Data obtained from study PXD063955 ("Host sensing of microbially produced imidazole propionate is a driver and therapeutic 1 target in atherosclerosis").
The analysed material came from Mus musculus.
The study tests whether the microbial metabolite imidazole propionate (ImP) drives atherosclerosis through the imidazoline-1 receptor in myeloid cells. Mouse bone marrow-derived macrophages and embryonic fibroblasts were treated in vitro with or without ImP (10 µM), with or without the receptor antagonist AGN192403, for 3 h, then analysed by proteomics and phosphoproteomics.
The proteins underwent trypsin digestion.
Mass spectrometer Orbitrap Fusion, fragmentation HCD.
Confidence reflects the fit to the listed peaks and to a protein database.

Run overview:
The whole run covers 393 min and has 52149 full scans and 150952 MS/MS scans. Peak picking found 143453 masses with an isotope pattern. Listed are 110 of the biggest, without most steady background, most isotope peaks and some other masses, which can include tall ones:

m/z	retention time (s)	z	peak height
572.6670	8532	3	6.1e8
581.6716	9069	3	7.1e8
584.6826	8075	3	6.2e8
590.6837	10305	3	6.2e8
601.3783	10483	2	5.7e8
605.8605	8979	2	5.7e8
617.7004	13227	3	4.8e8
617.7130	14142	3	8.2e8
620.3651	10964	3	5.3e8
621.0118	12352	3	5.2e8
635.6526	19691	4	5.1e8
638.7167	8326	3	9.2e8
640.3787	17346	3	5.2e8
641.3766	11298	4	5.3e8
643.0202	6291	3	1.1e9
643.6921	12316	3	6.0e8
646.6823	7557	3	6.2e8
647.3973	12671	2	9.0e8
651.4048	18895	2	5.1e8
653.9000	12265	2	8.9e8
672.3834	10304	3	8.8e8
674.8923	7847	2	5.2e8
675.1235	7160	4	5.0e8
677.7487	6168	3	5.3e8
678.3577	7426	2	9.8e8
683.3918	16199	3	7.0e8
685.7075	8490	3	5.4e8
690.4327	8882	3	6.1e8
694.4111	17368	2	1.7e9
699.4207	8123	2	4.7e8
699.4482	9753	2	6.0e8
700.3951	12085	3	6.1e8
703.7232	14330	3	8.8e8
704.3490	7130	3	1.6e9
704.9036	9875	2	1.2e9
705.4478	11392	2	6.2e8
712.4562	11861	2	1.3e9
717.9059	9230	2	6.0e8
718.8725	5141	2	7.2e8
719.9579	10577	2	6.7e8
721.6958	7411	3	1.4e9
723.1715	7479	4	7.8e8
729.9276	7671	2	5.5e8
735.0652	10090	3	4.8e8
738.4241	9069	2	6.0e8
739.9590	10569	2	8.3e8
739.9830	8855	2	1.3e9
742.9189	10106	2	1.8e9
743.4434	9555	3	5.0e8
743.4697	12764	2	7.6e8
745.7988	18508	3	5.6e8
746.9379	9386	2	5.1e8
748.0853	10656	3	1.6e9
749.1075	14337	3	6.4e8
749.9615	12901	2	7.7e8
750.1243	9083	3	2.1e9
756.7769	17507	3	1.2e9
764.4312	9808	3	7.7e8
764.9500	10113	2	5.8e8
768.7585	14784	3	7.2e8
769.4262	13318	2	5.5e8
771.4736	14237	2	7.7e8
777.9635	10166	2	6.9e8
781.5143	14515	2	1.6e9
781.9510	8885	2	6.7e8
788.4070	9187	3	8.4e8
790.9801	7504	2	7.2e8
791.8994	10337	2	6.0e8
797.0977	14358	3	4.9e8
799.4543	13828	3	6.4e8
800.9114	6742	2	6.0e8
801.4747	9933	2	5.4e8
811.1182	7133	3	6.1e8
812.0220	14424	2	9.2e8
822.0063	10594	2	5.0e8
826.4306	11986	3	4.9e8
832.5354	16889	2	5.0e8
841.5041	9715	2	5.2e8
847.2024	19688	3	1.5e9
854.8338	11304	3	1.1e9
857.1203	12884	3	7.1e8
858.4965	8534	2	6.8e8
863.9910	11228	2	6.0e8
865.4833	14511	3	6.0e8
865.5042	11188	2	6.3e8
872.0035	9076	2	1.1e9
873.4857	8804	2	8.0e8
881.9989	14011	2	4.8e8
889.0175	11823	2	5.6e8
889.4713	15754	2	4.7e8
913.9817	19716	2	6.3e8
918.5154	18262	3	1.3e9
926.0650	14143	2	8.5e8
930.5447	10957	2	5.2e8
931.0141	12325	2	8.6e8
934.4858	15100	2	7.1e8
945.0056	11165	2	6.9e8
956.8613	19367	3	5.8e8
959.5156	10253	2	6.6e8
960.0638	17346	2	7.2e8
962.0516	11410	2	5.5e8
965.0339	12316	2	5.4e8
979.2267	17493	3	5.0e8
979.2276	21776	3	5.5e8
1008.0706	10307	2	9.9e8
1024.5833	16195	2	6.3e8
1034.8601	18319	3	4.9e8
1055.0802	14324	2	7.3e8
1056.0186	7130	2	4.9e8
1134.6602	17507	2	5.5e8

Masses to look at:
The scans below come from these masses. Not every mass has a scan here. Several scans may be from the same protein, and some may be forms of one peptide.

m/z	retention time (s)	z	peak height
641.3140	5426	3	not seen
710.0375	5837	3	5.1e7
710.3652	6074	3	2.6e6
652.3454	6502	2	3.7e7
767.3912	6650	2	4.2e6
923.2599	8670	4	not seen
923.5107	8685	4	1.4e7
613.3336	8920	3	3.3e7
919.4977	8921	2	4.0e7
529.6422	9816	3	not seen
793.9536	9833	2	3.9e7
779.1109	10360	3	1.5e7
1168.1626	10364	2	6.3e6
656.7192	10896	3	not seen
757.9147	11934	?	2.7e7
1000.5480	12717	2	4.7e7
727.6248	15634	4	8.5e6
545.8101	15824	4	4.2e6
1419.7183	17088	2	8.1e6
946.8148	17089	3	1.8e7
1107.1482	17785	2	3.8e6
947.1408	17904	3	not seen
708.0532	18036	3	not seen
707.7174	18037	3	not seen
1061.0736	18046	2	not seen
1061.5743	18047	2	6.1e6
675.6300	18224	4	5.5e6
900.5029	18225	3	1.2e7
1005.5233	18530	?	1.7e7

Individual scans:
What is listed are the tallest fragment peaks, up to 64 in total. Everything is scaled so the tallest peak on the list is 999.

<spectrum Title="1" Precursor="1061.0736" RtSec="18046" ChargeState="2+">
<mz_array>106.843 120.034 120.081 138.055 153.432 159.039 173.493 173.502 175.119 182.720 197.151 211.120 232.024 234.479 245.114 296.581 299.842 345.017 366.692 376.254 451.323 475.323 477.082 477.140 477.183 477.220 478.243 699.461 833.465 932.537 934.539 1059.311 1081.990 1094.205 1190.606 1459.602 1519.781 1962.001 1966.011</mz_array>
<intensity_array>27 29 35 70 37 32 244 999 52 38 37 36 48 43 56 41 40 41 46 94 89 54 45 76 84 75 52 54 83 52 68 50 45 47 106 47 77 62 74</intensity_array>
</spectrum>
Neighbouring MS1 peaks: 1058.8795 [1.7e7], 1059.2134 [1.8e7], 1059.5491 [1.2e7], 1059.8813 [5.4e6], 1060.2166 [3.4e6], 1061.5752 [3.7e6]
Sequence: [+304.2071]-AVETGAVPLQMLETAMR - probable, 90%
Protein: Dual specificity protein kinase TTK (Ttk, P35761)
Fragment assignments: b1 at 376.254, b6 at 833.465, b2 at 475.323, y1 at 175.119, b7 at 932.537, y4 at 478.243

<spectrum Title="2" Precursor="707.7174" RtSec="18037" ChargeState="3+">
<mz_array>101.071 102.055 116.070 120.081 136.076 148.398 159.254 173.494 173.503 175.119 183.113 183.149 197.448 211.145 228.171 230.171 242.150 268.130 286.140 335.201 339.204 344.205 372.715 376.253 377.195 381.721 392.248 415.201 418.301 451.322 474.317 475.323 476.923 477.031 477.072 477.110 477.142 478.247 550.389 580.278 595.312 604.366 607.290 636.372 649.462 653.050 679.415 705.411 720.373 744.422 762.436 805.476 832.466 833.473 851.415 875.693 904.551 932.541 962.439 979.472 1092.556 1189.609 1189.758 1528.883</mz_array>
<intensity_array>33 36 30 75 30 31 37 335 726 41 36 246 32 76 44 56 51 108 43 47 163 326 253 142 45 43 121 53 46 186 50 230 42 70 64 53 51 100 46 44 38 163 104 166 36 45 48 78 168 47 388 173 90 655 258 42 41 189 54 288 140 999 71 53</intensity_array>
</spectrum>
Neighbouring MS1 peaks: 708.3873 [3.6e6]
The same neutral mass as scan 1, at another charge and at about the same time. Recurring here: scan 1's b1, b2, b6, b7, y1 and y4.
Sequence: [+304.2071]-AVETGAVPLQMLETAMR - confident, 99%
Protein: Dual specificity protein kinase TTK (Ttk, P35761)
Fragment assignments: y10 at 1189.609, b6 at 833.473, b5 at 762.436, y8 at 979.472, y7 at 851.415, internal PL-CO at 183.149, b2 at 475.323, b7 at 932.541, a6 at 805.476, y6 at 720.373, b3 at 604.366, internal PLQ at 339.204, b1 at 376.253, y9 at 1092.556, y5 at 607.290, y4 at 478.247, b4 at 705.411, internal PL at 211.145, y8-NH3 at 962.439, internal LQ at 242.150, b5-H2O at 744.422, y3 at 377.195, a7 at 904.551, y1 at 175.119, y10(2+) at 595.312, imm E at 102.055, imm Q at 101.071

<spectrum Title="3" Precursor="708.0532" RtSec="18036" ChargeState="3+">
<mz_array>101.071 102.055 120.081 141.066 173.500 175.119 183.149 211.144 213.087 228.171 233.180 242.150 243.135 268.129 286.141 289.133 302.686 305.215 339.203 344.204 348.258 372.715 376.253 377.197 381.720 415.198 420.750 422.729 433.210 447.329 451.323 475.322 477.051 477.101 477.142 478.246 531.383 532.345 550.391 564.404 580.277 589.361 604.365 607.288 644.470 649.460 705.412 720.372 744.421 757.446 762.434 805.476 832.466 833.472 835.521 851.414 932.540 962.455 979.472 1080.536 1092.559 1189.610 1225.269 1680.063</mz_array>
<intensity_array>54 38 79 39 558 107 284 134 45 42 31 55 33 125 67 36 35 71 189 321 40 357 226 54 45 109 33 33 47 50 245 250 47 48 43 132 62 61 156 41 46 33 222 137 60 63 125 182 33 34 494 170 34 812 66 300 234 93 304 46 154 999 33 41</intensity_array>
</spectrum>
Sequence: [+304.2071]-AVETGAVPLQMLETAMR with an M+1 precursor - confident, 99%
Protein: Dual specificity protein kinase TTK (Ttk, P35761)
Fragment assignments: y10 at 1189.610, b6 at 833.472, b5 at 762.434, y8 at 979.472, y7 at 851.414, internal PL-CO at 183.149, b2 at 475.322, b7 at 932.540, b1 at 376.253, b3 at 604.365, internal PLQ at 339.203, y6 at 720.372, a6 at 805.476, y9 at 1092.559, y5 at 607.288, internal PL at 211.144, y4 at 478.246, b4 at 705.412, y1 at 175.119, y8-NH3 at 962.455, whole tag at 305.215, internal LQ at 242.150, y3 at 377.197, imm Q at 101.071, a2 at 447.329, a1 at 348.258, imm E at 102.055, y2-NH3 at 289.133, b5-H2O at 744.421, internal LE at 243.135

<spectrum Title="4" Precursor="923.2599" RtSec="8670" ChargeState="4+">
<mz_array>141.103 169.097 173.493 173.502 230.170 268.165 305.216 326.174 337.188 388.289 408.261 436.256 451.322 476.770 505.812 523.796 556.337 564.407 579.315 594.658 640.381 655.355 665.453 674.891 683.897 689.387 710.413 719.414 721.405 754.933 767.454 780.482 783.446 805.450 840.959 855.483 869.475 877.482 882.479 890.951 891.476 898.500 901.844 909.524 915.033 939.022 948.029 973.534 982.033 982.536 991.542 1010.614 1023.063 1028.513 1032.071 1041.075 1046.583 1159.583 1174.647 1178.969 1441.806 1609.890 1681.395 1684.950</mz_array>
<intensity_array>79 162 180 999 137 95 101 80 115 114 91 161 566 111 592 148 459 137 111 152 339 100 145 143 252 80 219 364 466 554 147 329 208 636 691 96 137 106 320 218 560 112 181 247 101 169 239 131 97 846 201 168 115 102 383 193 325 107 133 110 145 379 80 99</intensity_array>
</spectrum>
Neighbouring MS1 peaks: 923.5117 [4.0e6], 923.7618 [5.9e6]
Sequence: [+304.2071]-TK[+304.2071]GDTPASAAGDTLSVPAPAVQHEDTIK[+304.2071] - confident, 99%
Protein: a variant or close relative of MICOS complex subunit Mic60 (Immt, Q8CAQ8)
Fragment assignments: b15-H2O(2+) at 982.536, b12(2+) at 840.959, y12(2+) at 805.450, b4(2+) at 505.812, y1 at 451.322, b13(2+) at 891.476, b10(2+) at 754.933, y10(2+) at 721.405, b5(2+) at 556.337, b16-H2O(2+) at 1032.071, y12 at 1609.890, b9(2+) at 719.414, b7(2+) at 640.381, y4 at 780.482, y6 at 1046.583, b13-H2O(2+) at 882.479, b8(2+) at 683.897, y5 at 909.524, b14(2+) at 948.029, b9-H2O(2+) at 710.413, b11(2+) at 783.446, b15(2+) at 991.542, b16(2+) at 1041.075, b14-H2O(2+) at 939.022, b4 at 1010.614, internal PA at 169.097, internal PAPAV at 436.256, y6(2+) at 523.796, y10 at 1441.806, y3 at 665.453, b8-H2O(2+) at 674.891, y2 at 564.407, y7 at 1174.647, internal PAPA at 337.188, y14(2+) at 898.500, y7-NH3(2+) at 579.315, whole tag at 305.216, internal VPA at 268.165, internal PA-CO at 141.103

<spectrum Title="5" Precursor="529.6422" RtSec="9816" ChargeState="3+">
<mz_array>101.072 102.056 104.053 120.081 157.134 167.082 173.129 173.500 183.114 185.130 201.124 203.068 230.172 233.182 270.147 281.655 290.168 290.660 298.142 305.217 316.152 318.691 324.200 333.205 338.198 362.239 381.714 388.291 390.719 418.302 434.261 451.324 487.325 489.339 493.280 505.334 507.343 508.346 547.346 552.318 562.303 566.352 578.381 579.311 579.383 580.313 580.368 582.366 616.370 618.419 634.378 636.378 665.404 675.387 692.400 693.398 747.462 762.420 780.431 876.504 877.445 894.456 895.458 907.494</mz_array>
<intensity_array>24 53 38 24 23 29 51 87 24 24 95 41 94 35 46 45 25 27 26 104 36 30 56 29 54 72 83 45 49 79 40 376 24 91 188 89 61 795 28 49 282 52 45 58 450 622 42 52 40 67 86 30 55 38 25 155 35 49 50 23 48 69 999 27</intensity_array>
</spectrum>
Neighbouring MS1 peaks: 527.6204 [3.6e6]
Sequence: [+304.2071]-GMSISDLAGK[+304.2071] - confident, 99%
Protein: MICOS complex subunit Mic60 (Immt, Q8CAQ8)
Fragment assignments: b6 at 895.458, y2 at 508.346, b3 at 580.313, y3 at 579.383, y1 at 451.324, b3-H2O at 562.303, b2 at 493.280, b4 at 693.398, whole tag at 305.217, internal SI at 201.124, b1 at 362.239, a4 at 665.404, internal SI-CO at 173.129, b5 at 780.431, b5-H2O at 762.420, a3 at 552.318, b6-H2O at 877.445, internal SD at 203.068, imm M at 104.053, b4-H2O at 675.387, internal ISD at 316.152, internal ISD-H2O at 298.142, internal LA at 185.130, internal SI-H2O at 183.114, internal LA-CO at 157.134

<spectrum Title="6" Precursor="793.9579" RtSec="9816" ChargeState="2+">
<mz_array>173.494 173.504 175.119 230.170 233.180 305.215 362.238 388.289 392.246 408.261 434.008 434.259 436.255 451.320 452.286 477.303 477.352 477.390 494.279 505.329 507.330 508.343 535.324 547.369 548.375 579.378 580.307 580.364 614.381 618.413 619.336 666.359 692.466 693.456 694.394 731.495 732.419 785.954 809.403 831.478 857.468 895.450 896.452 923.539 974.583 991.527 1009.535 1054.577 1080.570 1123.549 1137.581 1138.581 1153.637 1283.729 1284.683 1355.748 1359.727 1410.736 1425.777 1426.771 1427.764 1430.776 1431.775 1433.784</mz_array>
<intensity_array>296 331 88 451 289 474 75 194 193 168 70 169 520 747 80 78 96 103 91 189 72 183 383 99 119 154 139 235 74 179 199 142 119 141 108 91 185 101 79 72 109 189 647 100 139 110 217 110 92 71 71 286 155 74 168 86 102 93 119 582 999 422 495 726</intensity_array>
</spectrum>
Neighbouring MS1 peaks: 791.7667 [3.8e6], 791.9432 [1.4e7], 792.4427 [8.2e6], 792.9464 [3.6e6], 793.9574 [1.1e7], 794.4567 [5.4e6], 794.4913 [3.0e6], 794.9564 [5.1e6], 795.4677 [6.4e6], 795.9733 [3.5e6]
Same neutral mass as scan 5, at another charge and at about the same time. Shared peaks include that scan's b1, b3, b6, y1, y2 and y3.
Sequence: [+304.2071]-GMSISDLAGK[+304.2071] - probable, 90%
Protein: MICOS complex subunit Mic60 (Immt, Q8CAQ8)
Fragment assignments: y1 at 451.320, whole tag at 305.215, b6 at 895.450, y2 at 508.343, y3 at 579.378, b3 at 580.307, y4 at 692.466, b1 at 362.238

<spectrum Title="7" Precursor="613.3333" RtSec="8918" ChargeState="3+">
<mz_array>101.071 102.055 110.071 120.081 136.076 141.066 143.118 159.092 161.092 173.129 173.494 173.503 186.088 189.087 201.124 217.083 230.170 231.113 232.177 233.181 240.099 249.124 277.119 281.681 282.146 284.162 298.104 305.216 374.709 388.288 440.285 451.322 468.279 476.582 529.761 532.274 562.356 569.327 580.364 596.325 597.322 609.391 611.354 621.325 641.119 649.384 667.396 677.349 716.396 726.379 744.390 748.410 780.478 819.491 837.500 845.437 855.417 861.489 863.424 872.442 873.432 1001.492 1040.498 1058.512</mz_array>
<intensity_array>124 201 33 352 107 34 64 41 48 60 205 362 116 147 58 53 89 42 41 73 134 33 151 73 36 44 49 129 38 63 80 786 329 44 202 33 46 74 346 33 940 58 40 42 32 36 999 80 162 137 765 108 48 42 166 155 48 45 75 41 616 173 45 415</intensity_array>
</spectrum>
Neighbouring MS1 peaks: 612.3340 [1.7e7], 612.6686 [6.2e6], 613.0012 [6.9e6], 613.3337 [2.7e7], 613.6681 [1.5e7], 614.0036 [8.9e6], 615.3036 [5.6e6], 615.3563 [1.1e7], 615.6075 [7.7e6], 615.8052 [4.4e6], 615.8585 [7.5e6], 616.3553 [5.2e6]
Sequence: [+304.2071]-YEFEQGLSEK[+304.2071] - confident, 99%
Protein: MICOS complex subunit Mic60 (Immt, Q8CAQ8)
Fragment assignments: y3 at 667.396, b2 at 597.322, y1 at 451.322, b3 at 744.390, b4 at 873.432, b6 at 1058.512, imm F at 120.081, y2 at 580.364, b1 at 468.279, imm E at 102.055, b5 at 1001.492, y5 at 837.500, a3 at 716.396, a4 at 845.437, internal EF at 277.119, internal SE-CO at 189.087, b3-H2O at 726.379, whole tag at 305.216, imm Q at 101.071, internal QG at 186.088, imm Y at 136.076, a1 at 440.285, y9-NH3(2+) at 677.349, a2 at 569.327, y2-H2O(2+) at 281.681, internal LS-CO at 173.129, internal LS at 201.124, internal SE at 217.083, b4-H2O at 855.417, y4 at 780.478, y2-H2O at 562.356, b6-H2O at 1040.498, y5-H2O at 819.491, y3-H2O at 649.384, internal EF-CO at 249.124

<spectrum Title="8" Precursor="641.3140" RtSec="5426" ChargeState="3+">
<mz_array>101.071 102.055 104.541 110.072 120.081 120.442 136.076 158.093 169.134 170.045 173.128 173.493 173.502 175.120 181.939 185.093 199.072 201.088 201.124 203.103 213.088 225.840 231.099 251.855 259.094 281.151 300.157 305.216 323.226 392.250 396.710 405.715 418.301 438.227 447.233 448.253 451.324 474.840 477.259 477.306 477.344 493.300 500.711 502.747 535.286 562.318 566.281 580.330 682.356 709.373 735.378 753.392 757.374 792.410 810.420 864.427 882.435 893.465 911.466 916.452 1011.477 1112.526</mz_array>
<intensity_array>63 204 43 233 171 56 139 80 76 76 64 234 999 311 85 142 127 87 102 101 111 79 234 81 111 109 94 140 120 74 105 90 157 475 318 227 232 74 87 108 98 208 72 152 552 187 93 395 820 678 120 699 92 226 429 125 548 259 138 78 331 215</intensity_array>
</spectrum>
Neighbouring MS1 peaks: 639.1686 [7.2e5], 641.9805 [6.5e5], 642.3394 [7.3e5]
Sequence: [+304.2071]-STSETTEEAFSSSVR - confident, 99%
Protein: MICOS complex subunit Mic60 (Immt, Q8CAQ8)
Fragment assignments: y6 at 682.356, y7 at 753.392, b4 at 709.373, y5 at 535.286, y8 at 882.435, b5 at 810.420, b3 at 580.330, y9 at 1011.477, y1 at 175.120, b6-H2O at 893.465, internal ET at 231.099, y4 at 448.253, b5-H2O at 792.410, y10 at 1112.526, b2 at 493.300, imm E at 102.055, b3-H2O at 562.318, imm F at 120.081, internal TT-H2O at 185.093, whole tag at 305.216, b6 at 911.466, y8-H2O at 864.427, y7-H2O at 735.378, internal ET-H2O at 213.088, internal EE at 259.094, internal TT at 203.103, internal EA at 201.088, y1-NH3 at 158.093, b1 at 392.250

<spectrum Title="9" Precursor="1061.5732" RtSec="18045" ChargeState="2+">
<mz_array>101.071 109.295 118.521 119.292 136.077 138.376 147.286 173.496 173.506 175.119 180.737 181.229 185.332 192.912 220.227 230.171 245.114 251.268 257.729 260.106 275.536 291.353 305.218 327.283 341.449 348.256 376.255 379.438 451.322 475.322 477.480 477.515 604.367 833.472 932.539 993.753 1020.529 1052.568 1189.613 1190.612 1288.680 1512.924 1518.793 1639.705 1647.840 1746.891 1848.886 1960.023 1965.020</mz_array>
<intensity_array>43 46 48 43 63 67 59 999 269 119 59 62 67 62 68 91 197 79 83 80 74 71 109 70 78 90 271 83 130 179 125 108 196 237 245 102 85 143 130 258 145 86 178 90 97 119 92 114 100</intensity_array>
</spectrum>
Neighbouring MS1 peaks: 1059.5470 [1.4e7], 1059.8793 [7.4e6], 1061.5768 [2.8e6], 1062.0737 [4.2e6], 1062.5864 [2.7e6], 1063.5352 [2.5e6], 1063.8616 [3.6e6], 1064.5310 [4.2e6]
Sequence: [+304.2071]-AVETGAVPLQMLETAMR with an M+1 precursor - probable, 90%
Protein: Dual specificity protein kinase TTK (Ttk, P35761)
Fragment assignments: b1 at 376.255, y10 M+1 at 1190.612, b7 at 932.539, b6 at 833.472, b3 at 604.367, b2 at 475.322, y11 at 1288.680, p-NH3(2+) at 1052.568, y10 at 1189.613, y1 at 175.119, whole tag at 305.218, a1 at 348.256, imm Q at 101.071

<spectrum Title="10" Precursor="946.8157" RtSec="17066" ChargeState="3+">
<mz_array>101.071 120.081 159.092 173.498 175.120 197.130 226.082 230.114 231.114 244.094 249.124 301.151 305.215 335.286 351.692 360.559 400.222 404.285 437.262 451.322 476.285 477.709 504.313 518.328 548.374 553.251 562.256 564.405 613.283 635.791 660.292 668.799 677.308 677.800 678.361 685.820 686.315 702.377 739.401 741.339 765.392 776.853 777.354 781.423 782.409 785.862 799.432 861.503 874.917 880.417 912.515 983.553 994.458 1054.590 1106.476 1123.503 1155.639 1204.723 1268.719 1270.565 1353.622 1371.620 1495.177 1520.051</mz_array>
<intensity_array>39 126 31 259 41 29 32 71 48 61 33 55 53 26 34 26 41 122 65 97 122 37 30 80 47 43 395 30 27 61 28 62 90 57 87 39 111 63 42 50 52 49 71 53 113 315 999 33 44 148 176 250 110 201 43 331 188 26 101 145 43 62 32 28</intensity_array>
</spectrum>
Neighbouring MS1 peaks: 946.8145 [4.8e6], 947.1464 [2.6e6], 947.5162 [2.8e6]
Sequence: [+304.2071]-VNC[+57.0215]SDNEFTQALTAAIPPESLTR - confident, 99%
Protein: MICOS complex subunit Mic60 (Immt, Q8CAQ8)
Fragment assignments: y7 at 799.432, b7 at 1123.503, y9 at 983.553, y10 at 1054.590, y11 at 1155.639, y8 at 912.515, b5 at 880.417, b8 at 1270.565, imm F at 120.081, b1 at 404.285, y4 at 476.285, y7-NH3 at 782.409, b6 at 994.458, y12 at 1268.719, b3 at 678.361, b2 at 518.328, internal TQ at 230.114, y6 at 702.377, b9 at 1371.620, internal NE at 244.094, internal TQA at 301.151, y7-H2O at 781.423, whole tag at 305.215, b4 at 765.392, internal FT-H2O at 231.114, b9-H2O at 1353.622, b7-NH3 at 1106.476, y7(2+) at 400.222, y1 at 175.120, imm Q at 101.071, y6(2+) at 351.692, internal FT at 249.124, internal NE-H2O at 226.082

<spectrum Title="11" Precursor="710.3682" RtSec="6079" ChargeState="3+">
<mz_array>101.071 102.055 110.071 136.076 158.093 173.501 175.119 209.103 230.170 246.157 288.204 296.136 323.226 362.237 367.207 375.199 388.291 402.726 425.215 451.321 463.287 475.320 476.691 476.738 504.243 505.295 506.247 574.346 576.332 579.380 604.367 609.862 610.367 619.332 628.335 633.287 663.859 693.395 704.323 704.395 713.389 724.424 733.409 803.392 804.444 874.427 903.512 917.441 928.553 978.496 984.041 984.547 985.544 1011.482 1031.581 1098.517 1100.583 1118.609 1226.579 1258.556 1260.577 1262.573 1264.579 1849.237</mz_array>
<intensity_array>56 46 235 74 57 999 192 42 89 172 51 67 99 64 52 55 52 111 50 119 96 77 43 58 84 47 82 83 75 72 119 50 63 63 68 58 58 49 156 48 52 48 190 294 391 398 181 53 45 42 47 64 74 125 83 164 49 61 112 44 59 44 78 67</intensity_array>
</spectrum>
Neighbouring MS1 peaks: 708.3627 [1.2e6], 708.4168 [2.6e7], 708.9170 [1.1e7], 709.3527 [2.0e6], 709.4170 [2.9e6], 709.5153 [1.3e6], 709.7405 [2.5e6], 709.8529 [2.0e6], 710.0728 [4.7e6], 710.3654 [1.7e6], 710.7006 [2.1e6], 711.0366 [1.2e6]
Sequence: [+304.2071]-GIEQ[+0.9840]AVQSHAVAEEEAR - confident, 99%
Protein: MICOS complex subunit Mic60 (Immt, Q8CAQ8)
Fragment assignments: y8 at 874.427, b5 at 804.444, y7 at 803.392, imm H at 110.071, y1 at 175.119, b4 at 733.409, b6 at 903.512, y2 at 246.157, y10 at 1098.517, y6 at 704.323, y9 at 1011.482, b3 at 604.367, y11 at 1226.579, y4 at 504.243, b7 at 1031.581, y9(2+) at 506.247, b2 at 475.320, b9(2+) at 628.335, internal SHA at 296.136, b1 at 362.237, b9-H2O(2+) at 619.332, b8 at 1118.609, y5 at 633.287, b10(2+) at 663.859, y1-NH3 at 158.093, imm Q at 101.071, y3 at 375.199, b11(2+) at 713.389, b8-H2O at 1100.583, imm E at 102.055, internal HA at 209.103

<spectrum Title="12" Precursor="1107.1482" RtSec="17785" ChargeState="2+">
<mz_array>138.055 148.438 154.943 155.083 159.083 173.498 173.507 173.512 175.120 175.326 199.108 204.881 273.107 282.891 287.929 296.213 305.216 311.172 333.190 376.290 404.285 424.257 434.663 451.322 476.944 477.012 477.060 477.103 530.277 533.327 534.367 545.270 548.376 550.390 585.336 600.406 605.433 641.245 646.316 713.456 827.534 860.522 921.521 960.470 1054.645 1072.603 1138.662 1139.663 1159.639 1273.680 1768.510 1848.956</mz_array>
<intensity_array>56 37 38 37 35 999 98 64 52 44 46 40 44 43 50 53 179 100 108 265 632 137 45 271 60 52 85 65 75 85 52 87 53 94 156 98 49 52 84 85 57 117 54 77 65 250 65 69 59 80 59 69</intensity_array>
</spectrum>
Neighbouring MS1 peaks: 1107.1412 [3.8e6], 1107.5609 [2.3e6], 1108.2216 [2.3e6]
Sequence: [+304.2071]-VPVNLLNSPDFYVK[+304.2071] - confident, 99%
Protein: Dual specificity protein kinase TTK (Ttk, P35761)
Fragment assignments: b1 at 404.285, y1 at 451.322, a1 at 376.290, y6 at 1072.603, whole tag at 305.216, internal PVNL at 424.257, y4 at 860.522, internal PVN at 311.172, b3 at 600.406, y2 at 550.390, y3 at 713.456, y8 at 1273.680, y7 at 1159.639, b5 at 827.534

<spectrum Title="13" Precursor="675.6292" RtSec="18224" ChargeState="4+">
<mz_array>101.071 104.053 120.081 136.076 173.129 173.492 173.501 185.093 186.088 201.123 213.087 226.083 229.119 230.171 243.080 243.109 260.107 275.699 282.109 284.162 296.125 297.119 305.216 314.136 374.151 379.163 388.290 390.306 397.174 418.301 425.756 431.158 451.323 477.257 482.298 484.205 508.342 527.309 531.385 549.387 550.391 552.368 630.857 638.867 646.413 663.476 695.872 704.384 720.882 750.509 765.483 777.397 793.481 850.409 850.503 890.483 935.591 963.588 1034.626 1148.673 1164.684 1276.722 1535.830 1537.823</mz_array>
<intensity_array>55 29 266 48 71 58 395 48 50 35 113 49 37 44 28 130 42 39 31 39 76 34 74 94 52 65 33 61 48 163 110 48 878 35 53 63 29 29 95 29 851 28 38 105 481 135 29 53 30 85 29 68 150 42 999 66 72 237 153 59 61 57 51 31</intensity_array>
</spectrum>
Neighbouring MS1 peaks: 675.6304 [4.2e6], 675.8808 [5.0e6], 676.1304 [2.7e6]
Sequence: [+304.2071]-LIDFGIANQMQPDTTSIVK[+304.2071] - confident, 99%
Protein: Dual specificity protein kinase TTK (Ttk, P35761)
Fragment assignments: b5 at 850.503, y1 at 451.323, y2 at 550.391, b3 at 646.413, imm F at 120.081, b6 at 963.588, b1 at 418.301, b7 at 1034.626, b4 at 793.481, y3 at 663.476, internal NQ at 243.109, internal PD at 213.087, b2 at 531.385, internal PDT at 314.136, y4 at 750.509, internal PDT-H2O at 296.125, whole tag at 305.216, a6 at 935.591, internal SI-CO at 173.129, y8 at 1164.684, a1 at 390.306, b8 at 1148.673, b9 at 1276.722, imm Q at 101.071, internal NQM at 374.151, b11 at 1535.830, internal AN at 186.088, internal PD-CO at 185.093, internal QM at 260.107, y2(2+) at 275.699, internal ID at 229.119, internal SI at 201.123, a4 at 765.483, imm M at 104.053

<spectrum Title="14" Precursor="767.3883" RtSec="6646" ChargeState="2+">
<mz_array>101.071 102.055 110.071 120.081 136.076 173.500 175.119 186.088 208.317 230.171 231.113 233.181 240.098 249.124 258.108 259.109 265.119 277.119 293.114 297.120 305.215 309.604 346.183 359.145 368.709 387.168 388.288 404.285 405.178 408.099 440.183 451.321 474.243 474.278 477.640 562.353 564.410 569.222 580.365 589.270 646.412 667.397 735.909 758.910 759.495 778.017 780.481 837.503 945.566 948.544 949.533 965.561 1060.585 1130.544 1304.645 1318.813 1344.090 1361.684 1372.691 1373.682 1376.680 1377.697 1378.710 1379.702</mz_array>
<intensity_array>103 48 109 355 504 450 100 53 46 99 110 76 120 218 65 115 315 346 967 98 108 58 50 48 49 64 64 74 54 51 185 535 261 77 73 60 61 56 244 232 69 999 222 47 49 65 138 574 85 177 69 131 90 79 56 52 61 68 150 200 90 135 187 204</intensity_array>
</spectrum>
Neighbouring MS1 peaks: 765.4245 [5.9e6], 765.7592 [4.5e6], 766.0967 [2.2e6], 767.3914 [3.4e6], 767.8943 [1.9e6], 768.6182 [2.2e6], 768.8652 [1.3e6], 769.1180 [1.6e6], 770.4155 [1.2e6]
Compared with scan 7, the neutral mass is about 304.22 Da lighter. The peaks in common include scan 7's y1, y2, y3, y4 and y5. Shifted by that mass: scan 7's b2 to 293.114, b3 to 440.183, b4 to 569.222.
Sequence: YEFEQGLSEK[+304.2071] - confident, 99%
Protein: MICOS complex subunit Mic60 (Immt, Q8CAQ8)
Fragment assignments: y3 at 667.397, b2 at 293.114, y5 at 837.503, y1 at 451.321, imm Y at 136.076, imm F at 120.081, internal EF at 277.119, a2 at 265.119, y2 at 580.365, internal EF-CO at 249.124, b3 at 440.183, y4 at 780.481, y6 at 965.561, internal EQ-H2O at 240.098, internal EF-H2O at 259.109, whole tag at 305.215, imm Q at 101.071, y6-H2O(2+) at 474.278, internal EQ at 258.108, internal FEQ-H2O at 387.168, y2-H2O at 562.353, b4 at 569.222, internal FEQ at 405.178, internal QG at 186.088, imm E at 102.055

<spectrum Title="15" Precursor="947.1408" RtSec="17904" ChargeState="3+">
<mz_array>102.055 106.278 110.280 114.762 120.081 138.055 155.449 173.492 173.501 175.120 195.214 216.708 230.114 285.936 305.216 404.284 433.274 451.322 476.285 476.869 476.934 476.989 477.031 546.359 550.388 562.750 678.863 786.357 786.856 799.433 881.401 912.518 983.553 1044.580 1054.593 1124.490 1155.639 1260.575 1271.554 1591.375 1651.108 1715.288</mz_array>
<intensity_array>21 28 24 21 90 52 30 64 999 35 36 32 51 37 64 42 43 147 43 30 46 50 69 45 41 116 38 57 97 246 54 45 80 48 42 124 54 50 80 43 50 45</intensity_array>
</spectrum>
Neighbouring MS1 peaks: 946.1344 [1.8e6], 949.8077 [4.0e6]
Relative to scan 10, the neutral mass is about 0.98 Da heavier. Shared peaks include scan 10's b1, y1, y4, y7, y8, y9, y10 and y11. Moved by the same mass: scan 10's b5 to 881.401, b7 to 1124.490, b8 to 1271.554.
Sequence: [+304.2071]-VN[+0.9840]C[+57.0215]SDNEFTQALTAAIPPESLTR - probable, 90%
Protein: MICOS complex subunit Mic60 (Immt, Q8CAQ8)
Fragment assignments: y7 at 799.433, b7 at 1124.490, imm F at 120.081, b8 at 1271.554, y9 at 983.553, whole tag at 305.216, y11 at 1155.639, b5 at 881.401, y8 at 912.518, y4 at 476.285, y10 at 1054.593, b1 at 404.284, y1 at 175.120, imm E at 102.055

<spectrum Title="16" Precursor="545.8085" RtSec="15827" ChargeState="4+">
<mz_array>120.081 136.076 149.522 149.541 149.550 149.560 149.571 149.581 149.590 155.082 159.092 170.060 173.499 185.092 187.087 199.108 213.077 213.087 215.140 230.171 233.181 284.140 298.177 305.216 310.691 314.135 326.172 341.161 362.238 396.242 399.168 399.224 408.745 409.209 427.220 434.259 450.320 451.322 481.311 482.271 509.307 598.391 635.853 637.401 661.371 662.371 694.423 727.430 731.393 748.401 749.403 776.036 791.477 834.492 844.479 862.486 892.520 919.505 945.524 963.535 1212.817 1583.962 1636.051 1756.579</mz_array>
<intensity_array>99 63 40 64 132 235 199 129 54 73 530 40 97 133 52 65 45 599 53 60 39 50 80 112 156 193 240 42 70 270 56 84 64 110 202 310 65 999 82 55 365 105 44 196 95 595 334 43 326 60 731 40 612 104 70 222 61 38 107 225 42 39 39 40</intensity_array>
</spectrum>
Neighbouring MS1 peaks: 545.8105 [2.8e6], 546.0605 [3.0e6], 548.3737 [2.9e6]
Sequence: [+304.2071]-ELDSITPDITPGWK[+304.2071] - confident, 99%
Protein: MICOS complex subunit Mic60 (Immt, Q8CAQ8)
Fragment assignments: y1 at 451.322, b4 at 749.403, y4 at 791.477, internal PD at 213.087, b3 at 662.371, imm W at 159.092, y3 at 694.423, b4-H2O at 731.393, b1 at 434.259, y4(2+) at 396.242, internal PDI at 326.172, b6 at 963.535, b5 at 862.486, internal ITPD at 427.220, y2 at 637.401, internal TPD at 314.135, y2-NH3(2+) at 310.691, internal PD-CO at 185.092, whole tag at 305.216, b6-H2O at 945.524, a5 at 834.492, internal SITP at 399.224, internal PG at 155.082, b5-H2O at 844.479, internal TP at 199.108, y5 at 892.520, internal IT at 215.140, internal PGW at 341.161

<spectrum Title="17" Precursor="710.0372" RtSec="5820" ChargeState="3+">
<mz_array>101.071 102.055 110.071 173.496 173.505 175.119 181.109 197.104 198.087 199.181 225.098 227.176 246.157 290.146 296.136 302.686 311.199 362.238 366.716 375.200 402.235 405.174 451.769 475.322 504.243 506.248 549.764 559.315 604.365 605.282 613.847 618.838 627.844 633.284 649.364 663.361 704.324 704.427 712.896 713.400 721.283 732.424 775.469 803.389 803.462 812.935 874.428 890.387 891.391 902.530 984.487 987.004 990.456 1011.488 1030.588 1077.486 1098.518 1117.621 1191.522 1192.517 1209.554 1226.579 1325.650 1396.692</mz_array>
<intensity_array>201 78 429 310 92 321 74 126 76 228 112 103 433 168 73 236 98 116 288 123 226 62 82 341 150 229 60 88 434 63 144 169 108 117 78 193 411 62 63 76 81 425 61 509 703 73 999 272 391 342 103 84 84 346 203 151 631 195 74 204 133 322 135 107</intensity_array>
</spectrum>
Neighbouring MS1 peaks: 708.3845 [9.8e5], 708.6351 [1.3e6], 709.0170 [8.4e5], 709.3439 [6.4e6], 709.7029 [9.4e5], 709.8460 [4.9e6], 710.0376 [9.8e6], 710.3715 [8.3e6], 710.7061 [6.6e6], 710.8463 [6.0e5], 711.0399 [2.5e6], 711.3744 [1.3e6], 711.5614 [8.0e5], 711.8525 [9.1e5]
Relative to scan 11, this peptide measures about 0.99 Da lighter. The peaks in common include that scan's y5, y6, y7, y8, y9, y9(2+), y10 and y11. Shifted by that mass: that scan's b4 to 732.424, b5 to 803.462, b6 to 902.530, b7 to 1030.588, b8 to 1117.621.
Sequence: [+304.2071]-GIEQAVQSHAVAEEEAR - confident, 99%
Protein: MICOS complex subunit Mic60 (Immt, Q8CAQ8)
Fragment assignments: y8 at 874.428, b5 at 803.462, y10 at 1098.518, y7 at 803.389, b3 at 604.365, y2 at 246.157, imm H at 110.071, b4 at 732.424, y6 at 704.324, y9 at 1011.488, b6 at 902.530, b2 at 475.322, y11 at 1226.579, y1 at 175.119, y9(2+) at 506.248, b7 at 1030.588, imm Q at 101.071, b8 at 1117.621, b10(2+) at 663.361, b9-H2O(2+) at 618.838, y4 at 504.243, y12 at 1325.650, y11-NH3 at 1209.554, internal SH-CO at 197.104, y3 at 375.200, y5 at 633.284, b1 at 362.238, internal SH at 225.098, b9(2+) at 627.844, y13 at 1396.692, imm E at 102.055, b11(2+) M+1 at 713.400, b13(2+) at 812.935, internal SHA at 296.136, b11(2+) at 712.896, y11-NH3(2+) at 605.282, a4 at 704.427, a5 at 775.469, y10(2+) at 549.764

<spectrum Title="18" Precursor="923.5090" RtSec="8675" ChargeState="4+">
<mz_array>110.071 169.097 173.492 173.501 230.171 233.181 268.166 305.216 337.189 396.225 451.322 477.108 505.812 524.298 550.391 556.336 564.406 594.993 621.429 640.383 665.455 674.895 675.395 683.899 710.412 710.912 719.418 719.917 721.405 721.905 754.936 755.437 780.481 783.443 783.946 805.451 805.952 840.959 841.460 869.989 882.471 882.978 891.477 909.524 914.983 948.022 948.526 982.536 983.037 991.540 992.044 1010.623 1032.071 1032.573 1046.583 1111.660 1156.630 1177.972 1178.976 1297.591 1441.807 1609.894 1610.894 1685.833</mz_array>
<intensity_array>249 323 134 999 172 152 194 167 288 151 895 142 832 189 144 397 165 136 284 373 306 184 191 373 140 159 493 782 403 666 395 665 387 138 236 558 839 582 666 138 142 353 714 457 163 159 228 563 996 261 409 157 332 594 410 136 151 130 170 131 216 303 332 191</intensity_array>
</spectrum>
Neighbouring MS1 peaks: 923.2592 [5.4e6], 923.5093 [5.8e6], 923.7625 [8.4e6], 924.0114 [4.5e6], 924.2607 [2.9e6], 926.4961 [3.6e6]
Sequence: [+304.2071]-TK[+304.2071]GDTPASAAGDTLSVPAPAVQHEDTIK[+304.2071] with an M+1 precursor - probable, 90%
Protein: a variant or close relative of MICOS complex subunit Mic60 (Immt, Q8CAQ8)
Fragment assignments: b15-NH3(2+) at 983.037, y1 at 451.322, y12(2+) M+1 at 805.952, b4(2+) at 505.812, b9(2+) M+1 at 719.917, b13(2+) at 891.477, y10(2+) M+1 at 721.905, b12(2+) M+1 at 841.460, b10(2+) M+1 at 755.437, b16-NH3(2+) at 1032.573, b12(2+) at 840.959, b15-H2O(2+) at 982.536, y12(2+) at 805.451, b9(2+) at 719.418, y5 at 909.524, y6 at 1046.583, b15(2+) M+1 at 992.044, y10(2+) at 721.405, b5(2+) at 556.336, b10(2+) at 754.936, y4 at 780.481, b7(2+) at 640.383, b8(2+) at 683.899, b13-NH3(2+) at 882.978, b16-H2O(2+) at 1032.071, y12 M+1 at 1610.894, internal PA at 169.097, y3 at 665.455, y12 at 1609.894, internal PAPA at 337.189, b15(2+) at 991.540, imm H at 110.071, b11(2+) M+1 at 783.946, b14(2+) M+1 at 948.526, y10 at 1441.807, internal VPA at 268.166, b8-H2O(2+) M+1 at 675.395, b8-H2O(2+) at 674.895, whole tag at 305.216, y2 at 564.406, b9-H2O(2+) M+1 at 710.912, b14(2+) at 948.022, b4 at 1010.623, y7-H2O at 1156.630, internal PAVQ at 396.225, b13-H2O(2+) at 882.471, b9-H2O(2+) at 710.412, b11(2+) at 783.443, b5 at 1111.660

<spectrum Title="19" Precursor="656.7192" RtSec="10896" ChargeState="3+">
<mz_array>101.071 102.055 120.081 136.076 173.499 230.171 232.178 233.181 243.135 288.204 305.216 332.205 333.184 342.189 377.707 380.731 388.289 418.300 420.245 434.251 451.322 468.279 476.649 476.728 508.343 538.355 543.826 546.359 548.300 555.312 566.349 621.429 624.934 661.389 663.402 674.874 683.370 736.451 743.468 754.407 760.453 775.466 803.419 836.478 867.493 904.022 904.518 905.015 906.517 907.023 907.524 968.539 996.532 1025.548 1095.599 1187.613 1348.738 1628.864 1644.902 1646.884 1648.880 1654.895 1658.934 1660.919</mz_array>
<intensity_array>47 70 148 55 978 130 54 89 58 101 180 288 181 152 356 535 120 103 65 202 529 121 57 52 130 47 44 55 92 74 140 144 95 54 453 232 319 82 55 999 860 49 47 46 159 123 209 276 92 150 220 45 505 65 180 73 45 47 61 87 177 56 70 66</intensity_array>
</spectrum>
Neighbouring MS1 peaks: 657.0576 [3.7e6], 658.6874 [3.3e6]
Sequence: [+304.2071]-YSQAIEVLPPDK[+304.2071] - probable, 90%
Protein: Dual specificity protein kinase TTK (Ttk, P35761)
Fragment assignments: b4 at 754.407, y4 at 760.453, y4(2+) at 380.731, y1 at 451.322, b6 at 996.532, y3 at 663.402, b3 at 683.370, y3(2+) at 332.205, b7 at 1095.599, whole tag at 305.216, b5 at 867.493, y2 at 566.349, b1 at 468.279, b2 at 555.312, imm E at 102.055, internal IE at 243.135, imm Y at 136.076, imm Q at 101.071, a6 at 968.539

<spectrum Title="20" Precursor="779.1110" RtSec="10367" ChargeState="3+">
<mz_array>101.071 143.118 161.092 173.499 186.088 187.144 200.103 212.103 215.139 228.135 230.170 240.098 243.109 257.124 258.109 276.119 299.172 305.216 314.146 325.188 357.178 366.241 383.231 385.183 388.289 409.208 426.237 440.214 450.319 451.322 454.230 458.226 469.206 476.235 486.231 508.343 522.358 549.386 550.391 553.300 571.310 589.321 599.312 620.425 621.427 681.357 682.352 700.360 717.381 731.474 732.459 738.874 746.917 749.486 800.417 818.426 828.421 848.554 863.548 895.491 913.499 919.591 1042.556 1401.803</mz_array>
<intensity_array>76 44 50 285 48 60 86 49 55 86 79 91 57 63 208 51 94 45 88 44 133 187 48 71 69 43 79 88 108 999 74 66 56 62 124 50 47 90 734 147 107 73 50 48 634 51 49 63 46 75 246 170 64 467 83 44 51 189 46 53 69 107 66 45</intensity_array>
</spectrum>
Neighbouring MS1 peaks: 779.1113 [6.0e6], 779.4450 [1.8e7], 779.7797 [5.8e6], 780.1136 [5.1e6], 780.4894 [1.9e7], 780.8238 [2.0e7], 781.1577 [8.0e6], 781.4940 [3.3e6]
Sequence: TSSVTLQTITAQNAAVQAVK[+304.2071] - confident, 99%
Protein: MICOS complex subunit Mic60 (Immt, Q8CAQ8)
Fragment assignments: y1 at 451.322, y2 at 550.391, y3 at 621.427, y4 at 749.486, y4-NH3 at 732.459, b3-H2O at 258.109, y5 at 848.554, b4-H2O at 357.178, y6 at 919.591, b6-H2O at 571.310, internal AVQ at 299.172, internal AQN at 314.146, internal AQ at 200.103, internal VQ at 228.135, b8-H2O at 800.417, imm Q at 101.071, y4-H2O at 731.474, b6 at 589.321, internal AQNA at 385.183, b9-H2O at 913.499, b5-H2O at 458.226, internal NAA at 257.124, b7-NH3 at 700.360, b5 at 476.235, internal TL-CO at 187.144, internal QN at 243.109, internal TL at 215.139, b3 at 276.119, a2 at 161.092, internal NA at 186.088, b7 at 717.381, whole tag at 305.216, b8 at 818.426

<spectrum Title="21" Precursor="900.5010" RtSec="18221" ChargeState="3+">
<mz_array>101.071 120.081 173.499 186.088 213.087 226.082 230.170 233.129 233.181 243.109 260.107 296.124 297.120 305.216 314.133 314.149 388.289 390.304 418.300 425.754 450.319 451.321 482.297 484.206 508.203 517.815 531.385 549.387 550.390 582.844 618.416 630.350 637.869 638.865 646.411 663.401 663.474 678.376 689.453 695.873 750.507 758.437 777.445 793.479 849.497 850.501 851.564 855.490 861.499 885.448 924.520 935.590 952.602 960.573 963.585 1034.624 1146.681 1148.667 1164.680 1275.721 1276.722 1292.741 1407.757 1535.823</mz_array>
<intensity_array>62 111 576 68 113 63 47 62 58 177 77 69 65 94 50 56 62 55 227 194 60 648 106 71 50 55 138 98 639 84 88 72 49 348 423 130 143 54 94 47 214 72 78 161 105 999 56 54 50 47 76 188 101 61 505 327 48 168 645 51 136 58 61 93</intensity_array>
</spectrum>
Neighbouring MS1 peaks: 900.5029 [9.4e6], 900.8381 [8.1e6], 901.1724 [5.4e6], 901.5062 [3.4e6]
The same neutral mass as scan 13, in a different charge state and at about the same time. Shared peaks include scan 13's b8, b9, b11, y1, y2, y3, y4 and y8.
Sequence: [+304.2071]-LIDFGIANQMQPDTTSIVK[+304.2071] - confident, 99%
Protein: Dual specificity protein kinase TTK (Ttk, P35761)
Fragment assignments: b5 at 850.501, y1 at 451.321, y8 at 1164.680, y2 at 550.390, b6 at 963.585, b3 at 646.411, b7 at 1034.624, b1 at 418.300, y4 at 750.507, a6 at 935.590, internal NQ at 243.109, b8 at 1148.667, b4 at 793.479, y3 at 663.474, b2 at 531.385, b9 at 1276.722, internal PD at 213.087, imm F at 120.081, y6 at 952.602, whole tag at 305.216, b11 at 1535.823, a3 at 618.416, y8(2+) at 582.844, internal QM at 260.107, internal PDT-H2O at 296.124, internal AN at 186.088, imm Q at 101.071, b10 at 1407.757, y9 at 1292.741, internal ANQ at 314.149, a1 at 390.304, y9-NH3 at 1275.721, internal PDT at 314.133, y9-H2O(2+) at 637.869, y8-H2O at 1146.681

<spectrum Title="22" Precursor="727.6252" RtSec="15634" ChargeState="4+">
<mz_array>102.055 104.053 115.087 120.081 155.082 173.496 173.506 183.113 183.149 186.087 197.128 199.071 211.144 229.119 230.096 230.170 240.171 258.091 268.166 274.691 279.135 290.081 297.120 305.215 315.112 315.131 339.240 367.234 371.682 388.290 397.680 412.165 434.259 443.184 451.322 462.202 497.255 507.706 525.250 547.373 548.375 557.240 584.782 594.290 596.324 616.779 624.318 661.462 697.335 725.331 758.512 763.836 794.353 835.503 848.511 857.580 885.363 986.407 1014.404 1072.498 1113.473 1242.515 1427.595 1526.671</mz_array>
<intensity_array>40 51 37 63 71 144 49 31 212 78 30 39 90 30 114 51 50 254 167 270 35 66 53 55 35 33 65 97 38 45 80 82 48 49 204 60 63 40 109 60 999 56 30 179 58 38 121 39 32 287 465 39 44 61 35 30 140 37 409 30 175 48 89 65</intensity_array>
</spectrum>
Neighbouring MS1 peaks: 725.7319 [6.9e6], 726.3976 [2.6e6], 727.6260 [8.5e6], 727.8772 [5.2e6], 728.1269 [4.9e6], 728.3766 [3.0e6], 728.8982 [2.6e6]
Sequence: [+304.2071]-EC[+57.0215]MC[+57.0215]EVEGQVPC[+57.0215]PGLVPLPK[+304.2071] - confident, 99%
Protein: Small ribosomal subunit protein mS25 (Mrps25, Q9D125)
Fragment assignments: y2 at 548.375, y4 at 758.512, b5 at 1014.404, b3 at 725.331, y2(2+) at 274.691, internal PC[+57.0215] at 258.091, internal PL-CO at 183.149, y1 at 451.322, b2 at 594.290, b6 at 1113.473, internal PGL at 268.166, b4 at 885.363, internal PC[+57.0215]PGLV at 624.318, internal PC[+57.0215]-CO at 230.096, internal PC[+57.0215]PGL at 525.250, internal PGLV at 367.234, internal PL at 211.144, b9 at 1427.595, internal PC[+57.0215]PG at 412.165, internal GQ at 186.087, internal PG at 155.082, internal C[+57.0215]E at 290.081, b10 at 1526.671, whole tag at 305.215, internal EGQ-H2O at 297.120, imm M at 104.053, b1 at 434.259, b7 at 1242.515, imm E at 102.055, y3 at 661.462, a5 at 986.407, internal C[+57.0215]PG at 315.112, internal EGQ at 315.131, a3 at 697.335, y5 at 857.580, internal VP at 197.128, internal EV at 229.119

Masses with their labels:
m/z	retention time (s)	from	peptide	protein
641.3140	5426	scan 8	[+304.2071]-STSETTEEAFSSSVR	Immt
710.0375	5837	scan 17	[+304.2071]-GIEQAVQSHAVAEEEAR	Immt
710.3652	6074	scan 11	[+304.2071]-GIEQ[+0.9840]AVQSHAVAEEEAR	Immt
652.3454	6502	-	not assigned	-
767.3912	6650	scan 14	YEFEQGLSEK[+304.2071]	Immt
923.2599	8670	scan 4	[+304.2071]-TK[+304.2071]GDTPASAAGDTLSVPAPAVQHEDTIK[+304.2071]	a variant or close relative of Immt
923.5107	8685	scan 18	[+304.2071]-TK[+304.2071]GDTPASAAGDTLSVPAPAVQHEDTIK[+304.2071] with an M+1 precursor	a variant or close relative of Immt
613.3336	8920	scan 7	[+304.2071]-YEFEQGLSEK[+304.2071]	Immt
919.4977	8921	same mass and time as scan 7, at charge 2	[+304.2071]-YEFEQGLSEK[+304.2071]	Immt
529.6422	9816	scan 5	[+304.2071]-GMSISDLAGK[+304.2071]	Immt
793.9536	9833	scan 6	[+304.2071]-GMSISDLAGK[+304.2071]	Immt
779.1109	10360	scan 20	TSSVTLQTITAQNAAVQAVK[+304.2071]	Immt
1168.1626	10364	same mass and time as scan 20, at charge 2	TSSVTLQTITAQNAAVQAVK[+304.2071]	Immt
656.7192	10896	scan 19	[+304.2071]-YSQAIEVLPPDK[+304.2071]	Ttk
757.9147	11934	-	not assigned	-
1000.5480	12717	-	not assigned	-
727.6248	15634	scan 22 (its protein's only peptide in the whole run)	[+304.2071]-EC[+57.0215]MC[+57.0215]EVEGQVPC[+57.0215]PGLVPLPK[+304.2071]	Mrps25 (rests on one peptide)
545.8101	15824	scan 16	[+304.2071]-ELDSITPDITPGWK[+304.2071]	Immt
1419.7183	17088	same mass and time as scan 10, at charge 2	[+304.2071]-VNC[+57.0215]SDNEFTQALTAAIPPESLTR	Immt
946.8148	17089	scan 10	[+304.2071]-VNC[+57.0215]SDNEFTQALTAAIPPESLTR	Immt
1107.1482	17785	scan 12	[+304.2071]-VPVNLLNSPDFYVK[+304.2071]	Ttk
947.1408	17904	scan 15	[+304.2071]-VN[+0.9840]C[+57.0215]SDNEFTQALTAAIPPESLTR	Immt
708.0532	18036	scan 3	[+304.2071]-AVETGAVPLQMLETAMR with an M+1 precursor	Ttk
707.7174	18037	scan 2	[+304.2071]-AVETGAVPLQMLETAMR	Ttk
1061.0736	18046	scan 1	[+304.2071]-AVETGAVPLQMLETAMR	Ttk
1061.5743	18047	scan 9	[+304.2071]-AVETGAVPLQMLETAMR with an M+1 precursor	Ttk
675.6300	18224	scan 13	[+304.2071]-LIDFGIANQMQPDTTSIVK[+304.2071]	Ttk
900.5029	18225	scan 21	[+304.2071]-LIDFGIANQMQPDTTSIVK[+304.2071]	Ttk
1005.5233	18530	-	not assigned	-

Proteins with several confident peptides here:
- Scans 1, 2, 3, 9, 12, 13, 19 and 21: 4 peptides of Dual specificity protein kinase TTK (Ttk, P35761). These scans cover residues 87-98, 165-181, 270-283 and 661-679 of its 856 residues.
- Scans 4, 5, 6, 7, 8, 10, 11, 14, 15, 16, 17, 18 and 20: 8 peptides of MICOS complex subunit Mic60 (Immt, Q8CAQ8) or of its close relatives.